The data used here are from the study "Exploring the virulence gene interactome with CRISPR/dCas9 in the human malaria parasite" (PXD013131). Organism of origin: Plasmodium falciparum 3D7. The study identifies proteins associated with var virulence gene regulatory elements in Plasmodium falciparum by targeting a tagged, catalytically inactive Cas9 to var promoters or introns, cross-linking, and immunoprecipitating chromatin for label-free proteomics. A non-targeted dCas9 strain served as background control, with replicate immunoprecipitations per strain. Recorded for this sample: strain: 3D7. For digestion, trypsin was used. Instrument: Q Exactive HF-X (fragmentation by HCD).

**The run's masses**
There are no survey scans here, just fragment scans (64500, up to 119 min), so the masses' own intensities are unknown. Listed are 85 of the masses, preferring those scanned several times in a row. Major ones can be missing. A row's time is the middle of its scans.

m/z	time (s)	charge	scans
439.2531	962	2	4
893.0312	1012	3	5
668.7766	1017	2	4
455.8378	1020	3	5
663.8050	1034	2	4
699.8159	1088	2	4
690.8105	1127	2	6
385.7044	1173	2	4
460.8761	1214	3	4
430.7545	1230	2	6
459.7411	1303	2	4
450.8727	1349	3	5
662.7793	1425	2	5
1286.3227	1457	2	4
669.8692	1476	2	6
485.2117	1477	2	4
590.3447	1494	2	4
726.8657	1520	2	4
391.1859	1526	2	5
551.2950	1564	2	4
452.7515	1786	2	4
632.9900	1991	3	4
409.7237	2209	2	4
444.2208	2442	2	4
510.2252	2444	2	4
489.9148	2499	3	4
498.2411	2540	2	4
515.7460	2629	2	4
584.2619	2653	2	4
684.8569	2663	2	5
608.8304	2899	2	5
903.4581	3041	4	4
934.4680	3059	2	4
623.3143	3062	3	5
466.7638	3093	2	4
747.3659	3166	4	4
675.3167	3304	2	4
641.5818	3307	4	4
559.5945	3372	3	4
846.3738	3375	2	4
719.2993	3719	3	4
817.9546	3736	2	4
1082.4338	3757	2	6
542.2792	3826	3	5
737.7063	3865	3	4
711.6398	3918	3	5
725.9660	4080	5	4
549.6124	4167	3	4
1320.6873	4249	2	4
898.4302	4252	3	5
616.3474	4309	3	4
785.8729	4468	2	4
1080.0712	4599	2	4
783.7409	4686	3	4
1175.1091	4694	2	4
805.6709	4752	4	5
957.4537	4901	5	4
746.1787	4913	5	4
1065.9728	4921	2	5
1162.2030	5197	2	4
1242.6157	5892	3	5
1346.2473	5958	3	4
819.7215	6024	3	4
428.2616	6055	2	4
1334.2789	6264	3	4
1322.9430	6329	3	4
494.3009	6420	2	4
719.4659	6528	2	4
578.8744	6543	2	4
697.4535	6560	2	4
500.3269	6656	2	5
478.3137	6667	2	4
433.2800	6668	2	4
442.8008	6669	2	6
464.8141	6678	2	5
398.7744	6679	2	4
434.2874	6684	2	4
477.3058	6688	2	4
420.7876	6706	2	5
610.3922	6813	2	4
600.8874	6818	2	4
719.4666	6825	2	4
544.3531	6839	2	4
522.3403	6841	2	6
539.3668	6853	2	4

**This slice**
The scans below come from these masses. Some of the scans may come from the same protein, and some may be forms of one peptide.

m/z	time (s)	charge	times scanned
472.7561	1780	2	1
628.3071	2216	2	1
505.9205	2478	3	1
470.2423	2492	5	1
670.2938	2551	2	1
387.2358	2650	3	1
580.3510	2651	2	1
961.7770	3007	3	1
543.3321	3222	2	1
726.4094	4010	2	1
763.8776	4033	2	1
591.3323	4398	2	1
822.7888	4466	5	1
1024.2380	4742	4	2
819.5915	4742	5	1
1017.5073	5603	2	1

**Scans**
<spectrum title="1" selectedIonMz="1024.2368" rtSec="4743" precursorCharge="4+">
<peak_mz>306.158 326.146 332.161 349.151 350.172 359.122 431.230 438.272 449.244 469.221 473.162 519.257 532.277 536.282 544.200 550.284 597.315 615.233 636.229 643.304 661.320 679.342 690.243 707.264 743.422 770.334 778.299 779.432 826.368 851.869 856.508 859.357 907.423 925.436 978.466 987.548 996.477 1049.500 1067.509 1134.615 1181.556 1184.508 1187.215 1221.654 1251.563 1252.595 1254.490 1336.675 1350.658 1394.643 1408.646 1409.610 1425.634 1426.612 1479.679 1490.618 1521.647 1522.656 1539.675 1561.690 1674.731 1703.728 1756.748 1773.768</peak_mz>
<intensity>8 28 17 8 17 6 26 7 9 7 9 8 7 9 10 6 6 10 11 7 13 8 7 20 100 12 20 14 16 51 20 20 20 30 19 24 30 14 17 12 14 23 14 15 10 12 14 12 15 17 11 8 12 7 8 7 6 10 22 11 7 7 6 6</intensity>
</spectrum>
Likeliest peptide: PIPNNPGAGENAFDPVFVKDDDGYDLDSFMIPAHYKK (prob. 90%)
Protein: Hypoxanthine phosphoribosyltransferase (PF3D7_1012400, Q8IJS1)
Ion assignments: 306.158 = internal PAH | 326.146 = internal PNN | 438.272 = y3 | 469.221 = internal PAHY | 519.257 = b5-NH3 | 536.282 = b5 | 597.315 = internal PAHYK | 743.422 = y6 | 856.508 = y7 | 987.548 = y8 | 1134.615 = y9 | 1221.654 = y10 | 1252.595 = y21²⁺ | 1336.675 = y11 | 1350.658 = y23²⁺ | 1394.643 = b14

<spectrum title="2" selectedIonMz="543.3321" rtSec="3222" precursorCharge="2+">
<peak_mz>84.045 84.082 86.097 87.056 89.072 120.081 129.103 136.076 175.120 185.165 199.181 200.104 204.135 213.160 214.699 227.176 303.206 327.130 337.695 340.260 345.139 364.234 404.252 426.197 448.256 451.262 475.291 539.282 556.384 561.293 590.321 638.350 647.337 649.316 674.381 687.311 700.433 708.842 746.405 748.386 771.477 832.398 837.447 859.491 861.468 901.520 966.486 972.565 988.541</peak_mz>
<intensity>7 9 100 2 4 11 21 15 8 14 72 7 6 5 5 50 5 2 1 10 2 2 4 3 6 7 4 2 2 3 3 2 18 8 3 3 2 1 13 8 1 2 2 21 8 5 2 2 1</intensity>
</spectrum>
Likeliest peptide: IILVGDATVGK (prob. 99%)
Protein: Ras-related protein Rab-11B (PF3D7_1340700, C0H5G2)
Ion assignments: 84.082 = imm K-NH3 | 86.097 = imm L/I | 129.103 = y1-H2O | 185.165 = internal LV-CO | 199.181 = a2 | 204.135 = y2 | 213.160 = internal LV | 227.176 = b2 | 303.206 = y3 | 340.260 = b3 | 345.139 = internal GDAT | 404.252 = y4 | 475.291 = y5 | 590.321 = y6 | 647.337 = y7 | 746.405 = y8 | 859.491 = y9

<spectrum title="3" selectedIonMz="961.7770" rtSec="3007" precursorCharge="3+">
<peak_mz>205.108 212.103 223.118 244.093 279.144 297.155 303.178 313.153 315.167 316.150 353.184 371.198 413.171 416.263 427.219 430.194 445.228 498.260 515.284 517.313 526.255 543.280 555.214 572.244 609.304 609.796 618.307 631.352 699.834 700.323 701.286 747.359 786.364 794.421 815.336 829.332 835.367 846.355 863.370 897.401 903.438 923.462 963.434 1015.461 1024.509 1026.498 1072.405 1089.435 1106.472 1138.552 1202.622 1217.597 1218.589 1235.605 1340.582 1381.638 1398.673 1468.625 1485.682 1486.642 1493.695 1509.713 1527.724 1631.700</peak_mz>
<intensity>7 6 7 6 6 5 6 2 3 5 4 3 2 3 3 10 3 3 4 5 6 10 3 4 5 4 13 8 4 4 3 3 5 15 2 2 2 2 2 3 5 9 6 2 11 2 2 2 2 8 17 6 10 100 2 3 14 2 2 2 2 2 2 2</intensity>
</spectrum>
Likeliest peptide: SVENINEQTNNNQYPNTEYNTIQR (prob. 99%)
Protein: Merozoite surface protein MSA180 (PF3D7_1014100, Q8IJQ4)
Ion assignments: 212.103 = internal PN | 244.093 = internal EN | 303.178 = y2 | 313.153 = internal PNT | 316.150 = b3 | 413.171 = b4-NH3 | 416.263 = y3 | 430.194 = b4 | 515.284 = a5 | 517.313 = y4 | 526.255 = b5-NH3 | 543.280 = b5 | 609.304 = y10-H2O²⁺ | 609.796 = y10-NH3²⁺ | 618.307 = y10²⁺ | 631.352 = y5 | 699.834 = y11²⁺ | 786.364 = b7 | 794.421 = y6 | 897.401 = b8-NH3 | 923.462 = y7 | 1015.461 = b9 | 1024.509 = y8 | 1138.552 = y9 | 1217.597 = y10-H2O | 1218.589 = y10-NH3 | 1235.605 = y10 | 1340.582 = b12-NH3 | 1381.638 = y11-NH3 | 1398.673 = y11 | 1468.625 = b13-NH3 | 1509.713 = y12-NH3 | 1631.700 = b14-NH3

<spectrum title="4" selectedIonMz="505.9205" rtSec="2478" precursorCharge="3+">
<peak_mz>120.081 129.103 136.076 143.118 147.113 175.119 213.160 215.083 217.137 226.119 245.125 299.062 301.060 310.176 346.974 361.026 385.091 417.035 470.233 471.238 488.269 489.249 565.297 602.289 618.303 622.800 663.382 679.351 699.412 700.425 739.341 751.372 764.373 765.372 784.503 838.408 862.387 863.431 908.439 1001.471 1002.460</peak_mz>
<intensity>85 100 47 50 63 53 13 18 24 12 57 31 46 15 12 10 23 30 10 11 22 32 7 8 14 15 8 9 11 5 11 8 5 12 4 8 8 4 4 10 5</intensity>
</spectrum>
Likeliest peptide: SAIDKYVHYEYK (prob. 99%)
Protein: Merozoite surface protein MSA180 (PF3D7_1014100, Q8IJQ4)
Ion assignments: 129.103 = y1-H2O | 136.076 = imm Y | 147.113 = y1 | 310.176 = y2 | 602.289 = y4 | 622.800 = y9²⁺ | 679.351 = y10²⁺ | 739.341 = y5 | 838.408 = y6 | 1001.471 = y7

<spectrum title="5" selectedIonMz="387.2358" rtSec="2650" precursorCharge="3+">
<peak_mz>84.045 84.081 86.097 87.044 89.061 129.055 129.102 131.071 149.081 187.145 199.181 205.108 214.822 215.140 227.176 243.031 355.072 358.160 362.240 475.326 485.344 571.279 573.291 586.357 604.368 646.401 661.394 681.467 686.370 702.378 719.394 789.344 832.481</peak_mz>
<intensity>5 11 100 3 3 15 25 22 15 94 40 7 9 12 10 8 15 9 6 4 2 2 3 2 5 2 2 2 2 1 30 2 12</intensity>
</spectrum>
Likeliest peptide: TIIIDEIKSK (prob. 99%)
Protein: Merozoite surface protein MSA180 (PF3D7_1014100, Q8IJQ4)
Ion assignments: 84.045 = imm E-H2O | 84.081 = imm K-NH3 | 86.097 = imm L/I | 129.102 = y1-H2O | 187.145 = a2 | 199.181 = internal II-CO | 215.140 = b2 | 227.176 = internal II | 358.160 = internal IDE | 362.240 = y3 | 475.326 = y4 | 586.357 = y5-H2O | 604.368 = y5 | 719.394 = y6 | 832.481 = y7

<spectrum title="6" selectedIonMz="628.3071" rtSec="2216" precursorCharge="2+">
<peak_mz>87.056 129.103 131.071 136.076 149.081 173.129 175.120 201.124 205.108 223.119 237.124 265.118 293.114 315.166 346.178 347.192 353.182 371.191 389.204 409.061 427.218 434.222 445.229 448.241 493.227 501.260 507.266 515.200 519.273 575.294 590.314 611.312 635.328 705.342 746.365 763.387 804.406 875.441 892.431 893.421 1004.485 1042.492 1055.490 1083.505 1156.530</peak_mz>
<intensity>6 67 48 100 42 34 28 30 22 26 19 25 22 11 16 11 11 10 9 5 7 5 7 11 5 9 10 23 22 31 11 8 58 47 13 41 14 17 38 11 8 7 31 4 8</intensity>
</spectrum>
Likeliest peptide: VTYEQGANFAR (prob. 99%)
Protein: Ras-related protein Rab-11B (PF3D7_1340700, C0H5G2)
Ion assignments: 87.056 = imm N | 136.076 = imm Y | 173.129 = a2 | 175.120 = y1 | 201.124 = b2 | 237.124 = internal TY-CO | 265.118 = internal TY | 293.114 = internal YE | 346.178 = b3-H2O | 493.227 = b4 | 507.266 = y4 | 635.328 = y6 | 746.365 = y7-NH3 | 763.387 = y7 | 892.431 = y8 | 1055.490 = y9 | 1156.530 = y10

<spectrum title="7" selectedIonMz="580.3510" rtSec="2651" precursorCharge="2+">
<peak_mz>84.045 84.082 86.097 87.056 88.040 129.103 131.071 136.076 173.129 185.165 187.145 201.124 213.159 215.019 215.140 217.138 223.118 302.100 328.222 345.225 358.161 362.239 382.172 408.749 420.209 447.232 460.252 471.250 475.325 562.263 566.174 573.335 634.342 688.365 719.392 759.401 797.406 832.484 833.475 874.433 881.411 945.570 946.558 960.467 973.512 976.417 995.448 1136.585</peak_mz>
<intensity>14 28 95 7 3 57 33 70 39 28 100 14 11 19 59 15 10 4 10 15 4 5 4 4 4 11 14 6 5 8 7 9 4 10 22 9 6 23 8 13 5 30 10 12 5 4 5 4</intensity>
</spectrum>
The same neutral mass as scan 5, in a different charge state and at about the same time. The peaks in common include that scan's b2, y3, y4, y6 and y7.
Likeliest peptide: TIIIDEIKSK (prob. 99%)
Protein: Merozoite surface protein MSA180 (PF3D7_1014100, Q8IJQ4)
Ion assignments: 84.045 = imm E-H2O | 84.082 = imm K-NH3 | 86.097 = imm L/I | 88.040 = imm D | 129.103 = y1-H2O | 187.145 = a2 | 215.140 = b2 | 328.222 = b3 | 358.161 = internal IDE | 362.239 = y3 | 475.325 = y4 | 719.392 = y6 | 832.484 = y7 | 945.570 = y8

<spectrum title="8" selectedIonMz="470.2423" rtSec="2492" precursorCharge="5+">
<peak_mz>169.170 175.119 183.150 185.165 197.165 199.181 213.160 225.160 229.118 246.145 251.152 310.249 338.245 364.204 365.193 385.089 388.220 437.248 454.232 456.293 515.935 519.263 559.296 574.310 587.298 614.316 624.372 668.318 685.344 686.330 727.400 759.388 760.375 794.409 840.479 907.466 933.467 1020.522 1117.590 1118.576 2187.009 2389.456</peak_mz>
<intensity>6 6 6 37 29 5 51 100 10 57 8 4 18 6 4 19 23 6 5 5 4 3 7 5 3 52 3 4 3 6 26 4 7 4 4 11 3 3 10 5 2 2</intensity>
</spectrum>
Likeliest peptide: IHNYSAVETSKPLFGEHYVR (prob. 90%)
Protein: Hypoxanthine phosphoribosyltransferase (PF3D7_1012400, Q8IJS1)
Ion assignments: 175.119 = y1 | 251.152 = b2 | 365.193 = b3 | 437.248 = y3 | 454.232 = y7²⁺ | 559.296 = y9²⁺ | 574.310 = y4 | 668.318 = b6-H2O | 685.344 = y5-H2O | 686.330 = b6 | 760.375 = y6 | 794.409 = b14²⁺ | 1020.522 = y8 | 1117.590 = y9

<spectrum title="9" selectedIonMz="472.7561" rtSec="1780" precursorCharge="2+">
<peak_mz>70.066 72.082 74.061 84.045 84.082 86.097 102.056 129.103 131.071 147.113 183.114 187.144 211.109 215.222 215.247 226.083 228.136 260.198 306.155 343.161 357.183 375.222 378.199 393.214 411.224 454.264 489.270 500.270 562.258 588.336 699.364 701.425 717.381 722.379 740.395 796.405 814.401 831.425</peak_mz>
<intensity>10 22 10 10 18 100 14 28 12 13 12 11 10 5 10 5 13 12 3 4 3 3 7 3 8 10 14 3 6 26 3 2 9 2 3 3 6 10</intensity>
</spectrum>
Likeliest peptide: LNEVNDLK (prob. 99%)
Protein: Merozoite surface protein MSA180 (PF3D7_1014100, Q8IJQ4)
Ion assignments: 72.082 = imm V | 84.045 = imm E-H2O | 84.082 = imm K-NH3 | 86.097 = imm L/I | 102.056 = imm E | 129.103 = y1-H2O | 147.113 = y1 | 211.109 = b2-NH3 | 228.136 = b2 | 260.198 = y2 | 343.161 = internal NEV | 357.183 = b3 | 375.222 = y3 | 489.270 = y4 | 588.336 = y5 | 699.364 = y6-H2O | 717.381 = y6 | 814.401 = y7-NH3 | 831.425 = y7

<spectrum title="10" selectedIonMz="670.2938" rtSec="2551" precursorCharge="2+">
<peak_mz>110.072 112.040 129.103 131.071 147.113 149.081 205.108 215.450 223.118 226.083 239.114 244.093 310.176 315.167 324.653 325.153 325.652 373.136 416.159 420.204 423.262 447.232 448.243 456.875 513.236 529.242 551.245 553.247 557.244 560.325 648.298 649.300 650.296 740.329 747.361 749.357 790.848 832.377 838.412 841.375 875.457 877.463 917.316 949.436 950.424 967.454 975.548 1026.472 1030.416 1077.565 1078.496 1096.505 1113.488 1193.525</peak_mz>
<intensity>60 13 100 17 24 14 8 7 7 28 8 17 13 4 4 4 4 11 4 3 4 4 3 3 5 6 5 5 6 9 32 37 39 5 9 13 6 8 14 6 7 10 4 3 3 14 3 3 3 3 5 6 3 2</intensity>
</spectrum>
Likeliest peptide: [Acetyl]-SNEEYDHLYK (prob. 99%)
Protein: Ras-related protein Rab-11B (PF3D7_1340700, C0H5G2)
Ion assignments: 110.072 = imm H | 129.103 = y1-H2O | 147.113 = y1 | 226.083 = b2-H2O | 244.093 = b2 | 310.176 = y2 | 373.136 = b3 | 416.159 = internal YDH | 423.262 = y3 | 529.242 = internal YDHL | 560.325 = y4 | 838.412 = y6 | 949.436 = y7-H2O | 950.424 = y7-NH3 | 967.454 = y7 | 1030.416 = b8 | 1078.496 = y8-H2O | 1096.505 = y8 | 1193.525 = y9-NH3

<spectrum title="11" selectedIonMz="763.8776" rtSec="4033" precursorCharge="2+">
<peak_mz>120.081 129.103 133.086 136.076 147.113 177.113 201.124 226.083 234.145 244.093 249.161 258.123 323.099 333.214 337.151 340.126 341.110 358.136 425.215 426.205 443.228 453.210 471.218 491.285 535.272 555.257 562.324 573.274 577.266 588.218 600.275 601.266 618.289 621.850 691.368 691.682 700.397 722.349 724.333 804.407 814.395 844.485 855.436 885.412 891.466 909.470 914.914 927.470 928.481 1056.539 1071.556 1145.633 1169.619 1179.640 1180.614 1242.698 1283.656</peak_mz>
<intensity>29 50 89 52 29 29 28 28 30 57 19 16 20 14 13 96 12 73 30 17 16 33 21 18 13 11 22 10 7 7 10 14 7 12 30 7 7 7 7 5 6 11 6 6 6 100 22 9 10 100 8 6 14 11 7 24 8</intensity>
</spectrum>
Likeliest peptide: ENNLFFAEASAVSK (prob. 99%)
Protein: Ras-related protein Rab-11B (PF3D7_1340700, C0H5G2)
Ion assignments: 120.081 = imm F | 129.103 = y1-H2O | 147.113 = y1 | 226.083 = b2-H2O | 234.145 = y2 | 244.093 = b2 | 333.214 = y3 | 340.126 = b3-H2O | 341.110 = b3-NH3 | 358.136 = b3 | 443.228 = a4 | 453.210 = b4-H2O | 471.218 = b4 | 491.285 = y5 | 562.324 = y6 | 600.275 = b5-H2O | 601.266 = b5-NH3 | 618.289 = b5 | 691.368 = y7 | 891.466 = y9-H2O | 909.470 = y9 | 1056.539 = y10 | 1169.619 = y11 | 1283.656 = y12

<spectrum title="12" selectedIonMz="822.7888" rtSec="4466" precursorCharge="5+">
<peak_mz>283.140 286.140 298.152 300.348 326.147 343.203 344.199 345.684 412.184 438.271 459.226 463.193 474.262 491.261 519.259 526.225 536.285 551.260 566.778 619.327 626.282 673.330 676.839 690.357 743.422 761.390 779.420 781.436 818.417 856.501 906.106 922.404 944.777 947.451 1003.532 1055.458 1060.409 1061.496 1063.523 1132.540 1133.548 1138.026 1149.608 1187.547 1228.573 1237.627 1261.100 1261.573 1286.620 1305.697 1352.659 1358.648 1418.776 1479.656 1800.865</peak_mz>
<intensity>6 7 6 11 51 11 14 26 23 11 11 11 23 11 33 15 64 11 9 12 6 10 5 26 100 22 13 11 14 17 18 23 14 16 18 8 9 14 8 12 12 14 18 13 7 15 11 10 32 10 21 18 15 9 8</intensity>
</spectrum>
Compared with scan 1, the neutral mass is about 15.99 Da heavier. Shared peaks include that scan's b5, y3, y6 and y7. Moved by the same mass, divided by the ion's charge: that scan's y8 to 1003.532, y10 to 1237.627, y11 to 1352.659, y23²⁺ to 1358.648.
Likeliest peptide: PIPNNPGAGENAFDPVFVKDDDGYDLDSFM[Oxidation]IPAHYKK (prob. 90%)
Protein: Hypoxanthine phosphoribosyltransferase (PF3D7_1012400, Q8IJS1)
Ion assignments: 283.140 = internal PGAG | 326.147 = internal PNN | 344.199 = internal PVF | 412.184 = internal PGAGE | 438.271 = y3 | 459.226 = internal FDPV | 519.259 = b5-NH3 | 526.225 = internal PGAGEN | 536.285 = b5 | 551.260 = internal PNNPGA | 619.327 = y10²⁺ | 673.330 = b7-NH3 | 676.839 = y11²⁺ | 690.357 = b7 | 743.422 = y6 | 761.390 = b8 | 818.417 = b9 | 856.501 = y7 | 906.106 = y23³⁺ | 947.451 = b10 | 1003.532 = y8 | 1061.496 = b11 | 1132.540 = b12 | 1133.548 = b12 13C | 1237.627 = y10 | 1261.573 = b13-H2O | 1352.659 = y11 | 1358.648 = y23²⁺ | 1800.865 = y15

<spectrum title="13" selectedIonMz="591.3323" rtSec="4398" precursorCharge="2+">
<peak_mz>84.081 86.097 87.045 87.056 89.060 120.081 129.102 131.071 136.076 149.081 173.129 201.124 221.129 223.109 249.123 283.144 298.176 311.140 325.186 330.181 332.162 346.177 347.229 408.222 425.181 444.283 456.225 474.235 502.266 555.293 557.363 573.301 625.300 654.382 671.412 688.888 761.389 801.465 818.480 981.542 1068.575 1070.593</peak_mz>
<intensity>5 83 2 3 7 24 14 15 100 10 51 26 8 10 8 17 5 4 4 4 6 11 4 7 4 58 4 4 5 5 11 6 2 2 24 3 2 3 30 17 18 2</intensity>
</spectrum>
Likeliest peptide: LSYFNLPSLK (prob. 99%)
Protein: Merozoite surface protein MSA180 (PF3D7_1014100, Q8IJQ4)
Ion assignments: 84.081 = imm K-NH3 | 86.097 = imm L/I | 87.056 = imm N | 120.081 = imm F | 129.102 = y1-H2O | 136.076 = imm Y | 173.129 = a2 | 201.124 = b2 | 283.144 = internal YF-CO | 298.176 = internal LPS | 311.140 = internal YF | 325.186 = internal NLP | 346.177 = b3-H2O | 347.229 = y3 | 425.181 = internal YFN | 444.283 = y4 | 557.363 = y5 | 625.300 = b5 | 654.382 = y6-NH3 | 671.412 = y6 | 818.480 = y7 | 981.542 = y8 | 1068.575 = y9

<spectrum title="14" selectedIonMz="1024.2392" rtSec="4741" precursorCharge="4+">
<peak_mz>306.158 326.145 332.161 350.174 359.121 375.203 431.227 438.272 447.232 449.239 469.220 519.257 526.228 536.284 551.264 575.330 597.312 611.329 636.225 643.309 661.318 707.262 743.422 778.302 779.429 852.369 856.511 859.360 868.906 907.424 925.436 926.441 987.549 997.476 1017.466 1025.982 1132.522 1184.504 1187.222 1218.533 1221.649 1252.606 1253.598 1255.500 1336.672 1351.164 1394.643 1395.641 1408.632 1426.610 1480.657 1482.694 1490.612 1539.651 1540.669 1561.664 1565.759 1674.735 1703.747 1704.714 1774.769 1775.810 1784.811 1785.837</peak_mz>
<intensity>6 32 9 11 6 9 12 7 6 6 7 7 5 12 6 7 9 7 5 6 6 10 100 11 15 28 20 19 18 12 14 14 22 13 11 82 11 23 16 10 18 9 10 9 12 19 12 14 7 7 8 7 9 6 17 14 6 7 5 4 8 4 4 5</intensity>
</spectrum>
Same precursor as scan 1 and at about the same time. Shared peaks include that scan's b14, y3, y6, y7, y8, y10, y11 and y21²⁺.
Likeliest peptide: PIPNNPGAGENAFDPVFVKDDDGYDLDSFMIPAHYKK (prob. 90%)
Protein: Hypoxanthine phosphoribosyltransferase (PF3D7_1012400, Q8IJS1)
Ion assignments: 306.158 = internal PAH | 326.145 = internal PNN | 438.272 = y3 | 469.220 = internal PAHY | 519.257 = b5-NH3 | 526.228 = internal PGAGEN | 536.284 = b5 | 575.330 = y4 | 597.312 = internal PAHYK | 611.329 = y10²⁺ | 743.422 = y6 | 856.511 = y7 | 987.549 = y8 | 1221.649 = y10 | 1252.606 = y21²⁺ | 1336.672 = y11 | 1394.643 = b14 | 1395.641 = b14 13C | 1480.657 = b28²⁺

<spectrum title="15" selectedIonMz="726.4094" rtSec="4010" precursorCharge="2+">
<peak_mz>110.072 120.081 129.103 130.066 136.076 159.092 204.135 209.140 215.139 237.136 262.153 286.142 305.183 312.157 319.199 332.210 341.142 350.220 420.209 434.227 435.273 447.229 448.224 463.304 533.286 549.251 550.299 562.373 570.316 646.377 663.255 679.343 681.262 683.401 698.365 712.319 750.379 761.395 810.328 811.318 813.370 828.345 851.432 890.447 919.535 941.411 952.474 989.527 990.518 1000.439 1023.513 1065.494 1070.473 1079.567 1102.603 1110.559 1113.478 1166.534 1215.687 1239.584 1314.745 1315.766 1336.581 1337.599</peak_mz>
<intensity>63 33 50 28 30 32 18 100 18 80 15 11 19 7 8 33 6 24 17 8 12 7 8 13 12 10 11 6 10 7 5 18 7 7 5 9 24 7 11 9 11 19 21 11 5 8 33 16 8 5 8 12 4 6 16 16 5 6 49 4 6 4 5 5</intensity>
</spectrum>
Likeliest peptide: HVLIVEDIIDTGK (prob. 99%)
Protein: Hypoxanthine phosphoribosyltransferase (PF3D7_1012400, Q8IJS1)
Ion assignments: 110.072 = imm H | 129.103 = y1-H2O | 204.135 = y2 | 209.140 = a2 | 237.136 = b2 | 305.183 = y3 | 332.210 = b3-H2O | 350.220 = b3 | 420.209 = y4 | 463.304 = b4 | 562.373 = b5 | 646.377 = y6 | 890.447 = y8 | 919.535 = b8 | 989.527 = y9 | 1102.603 = y10 | 1215.687 = y11 | 1314.745 = y12
Apparently also in the isolation window: NNHNNSFLESATTAEDFLR (3+, m/z 727.34): 435.273 = y3 | 550.299 = y4 | 679.343 = y5 | 750.379 = y6 | 828.345 = b7 | 851.432 = y7 | 952.474 = y8 | 1023.513 = y9 | 1070.473 = b9 | 1239.584 = y11

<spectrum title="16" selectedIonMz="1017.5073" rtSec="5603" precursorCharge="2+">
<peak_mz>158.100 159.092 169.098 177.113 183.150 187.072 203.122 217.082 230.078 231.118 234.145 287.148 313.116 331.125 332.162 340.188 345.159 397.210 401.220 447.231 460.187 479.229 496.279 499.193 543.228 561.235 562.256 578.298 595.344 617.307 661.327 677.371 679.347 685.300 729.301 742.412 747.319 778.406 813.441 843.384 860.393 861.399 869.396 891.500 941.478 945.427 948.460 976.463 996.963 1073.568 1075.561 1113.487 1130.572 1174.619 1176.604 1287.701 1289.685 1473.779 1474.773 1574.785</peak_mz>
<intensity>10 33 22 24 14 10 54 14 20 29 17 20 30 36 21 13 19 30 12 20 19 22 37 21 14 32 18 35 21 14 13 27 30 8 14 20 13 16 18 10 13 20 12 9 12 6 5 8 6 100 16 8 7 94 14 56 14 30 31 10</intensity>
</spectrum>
Likeliest peptide: MVNDTWITPYAFVVYSK (prob. 99%)
Protein: Merozoite surface protein MSA180 (PF3D7_1014100, Q8IJQ4)
Ion assignments: 159.092 = imm W | 203.122 = a2 | 217.082 = internal DT | 230.078 = internal ND | 231.118 = b2 | 234.145 = y2 | 313.116 = internal NDT-H2O | 331.125 = internal NDT | 332.162 = internal PYA | 345.159 = b3 | 397.210 = y3 | 401.220 = internal TWI | 460.187 = b4 | 479.229 = internal PYAF | 496.279 = y4 | 543.228 = b5-H2O | 561.235 = b5 | 578.298 = internal PYAFV | 595.344 = y5 | 677.371 = internal PYAFVV | 729.301 = b6-H2O | 742.412 = y6 | 747.319 = b6 | 813.441 = y7 | 843.384 = b7-NH3 | 860.393 = b7 | 1073.568 = y9 | 1174.619 = y10 | 1287.701 = y11 | 1473.779 = y12 | 1474.773 = y12 13C

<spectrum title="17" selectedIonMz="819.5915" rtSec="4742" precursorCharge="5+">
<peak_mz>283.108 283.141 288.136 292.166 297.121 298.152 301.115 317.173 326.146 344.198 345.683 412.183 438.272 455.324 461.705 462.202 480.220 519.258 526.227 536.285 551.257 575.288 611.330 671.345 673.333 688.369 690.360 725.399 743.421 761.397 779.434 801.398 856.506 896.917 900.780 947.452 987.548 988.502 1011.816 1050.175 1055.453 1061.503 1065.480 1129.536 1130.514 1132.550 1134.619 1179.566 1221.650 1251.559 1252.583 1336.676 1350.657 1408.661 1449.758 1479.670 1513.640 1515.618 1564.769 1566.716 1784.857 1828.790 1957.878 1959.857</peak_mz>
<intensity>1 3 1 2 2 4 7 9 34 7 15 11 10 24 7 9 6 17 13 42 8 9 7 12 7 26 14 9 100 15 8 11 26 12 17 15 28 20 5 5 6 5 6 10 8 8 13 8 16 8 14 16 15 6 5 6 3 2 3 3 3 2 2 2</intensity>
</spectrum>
The same neutral mass as scan 1, in a different charge state and at about the same time. The peaks in common include scan 1's y3, y6, y7, y8, y9, y10, y11 and y23²⁺.
Likeliest peptide: PIPNNPGAGENAFDPVFVKDDDGYDLDSFMIPAHYKK (prob. 99%)
Protein: Hypoxanthine phosphoribosyltransferase (PF3D7_1012400, Q8IJS1)
Ion assignments: 283.141 = internal PGAG | 292.166 = internal YK | 301.115 = internal GEN | 326.146 = internal PNN | 344.198 = internal PVF | 412.183 = internal PGAGE | 438.272 = y3 | 462.202 = internal ENAF | 480.220 = internal PNNPG | 519.258 = b5-NH3 | 526.227 = internal PGAGEN | 536.285 = b5 | 551.257 = internal PNNPGA | 611.330 = y10²⁺ | 673.333 = b7-NH3 | 690.360 = b7 | 743.421 = y6 | 761.397 = b8 | 801.398 = b9-NH3 | 856.506 = y7 | 900.780 = y23³⁺ | 947.452 = b10 | 987.548 = y8 | 1011.816 = y26³⁺ | 1061.503 = b11 | 1065.480 = y18²⁺ | 1129.536 = y19²⁺ | 1132.550 = b12 | 1134.619 = y9 | 1221.650 = y10 | 1336.676 = y11 | 1350.657 = y23²⁺ | 1449.758 = y12 | 1784.857 = y15

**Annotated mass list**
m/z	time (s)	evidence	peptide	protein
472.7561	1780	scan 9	LNEVNDLK	Merozoite surface protein MSA180 (Q8IJQ4)
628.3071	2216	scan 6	VTYEQGANFAR	Ras-related protein Rab-11B (C0H5G2)
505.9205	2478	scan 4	SAIDKYVHYEYK	Merozoite surface protein MSA180 (Q8IJQ4)
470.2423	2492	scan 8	IHNYSAVETSKPLFGEHYVR	Hypoxanthine phosphoribosyltransferase (Q8IJS1)
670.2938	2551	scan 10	[Acetyl]-SNEEYDHLYK	Ras-related protein Rab-11B (C0H5G2)
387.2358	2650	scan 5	TIIIDEIKSK	Merozoite surface protein MSA180 (Q8IJQ4)
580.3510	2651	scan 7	TIIIDEIKSK	Merozoite surface protein MSA180 (Q8IJQ4)
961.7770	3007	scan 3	SVENINEQTNNNQYPNTEYNTIQR	Merozoite surface protein MSA180 (Q8IJQ4)
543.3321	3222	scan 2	IILVGDATVGK	Ras-related protein Rab-11B (C0H5G2)
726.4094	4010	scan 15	HVLIVEDIIDTGK	Hypoxanthine phosphoribosyltransferase (Q8IJS1)
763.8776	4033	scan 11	ENNLFFAEASAVSK	Ras-related protein Rab-11B (C0H5G2)
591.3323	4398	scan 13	LSYFNLPSLK	Merozoite surface protein MSA180 (Q8IJQ4)
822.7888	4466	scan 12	PIPNNPGAGENAFDPVFVKDDDGYDLDSFM[Oxidation]IPAHYKK	Hypoxanthine phosphoribosyltransferase (Q8IJS1)
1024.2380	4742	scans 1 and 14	PIPNNPGAGENAFDPVFVKDDDGYDLDSFMIPAHYKK	Hypoxanthine phosphoribosyltransferase (Q8IJS1)
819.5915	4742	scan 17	PIPNNPGAGENAFDPVFVKDDDGYDLDSFMIPAHYKK	Hypoxanthine phosphoribosyltransferase (Q8IJS1)
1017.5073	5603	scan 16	MVNDTWITPYAFVVYSK	Merozoite surface protein MSA180 (Q8IJQ4)

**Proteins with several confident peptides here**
- Scans 1, 8, 12, 14, 15 and 17: 3 peptides of Hypoxanthine phosphoribosyltransferase (PF3D7_1012400, Q8IJS1). These scans cover residues 2-38, 93-112 and 139-151 of its 231 residues.
- Scans 2, 6, 10 and 11: 4 peptides of Ras-related protein Rab-11B (PF3D7_1340700, C0H5G2). These scans cover residues 2-22 and 137-161 of its 229 residues.
- Scans 3, 4, 5, 7, 9, 13 and 16: 6 peptides of Merozoite surface protein MSA180 (PF3D7_1014100, Q8IJQ4). These scans cover residues 757-774, 911-920, 1079-1102, 1288-1304 and 1328-1339 of its 1455 residues.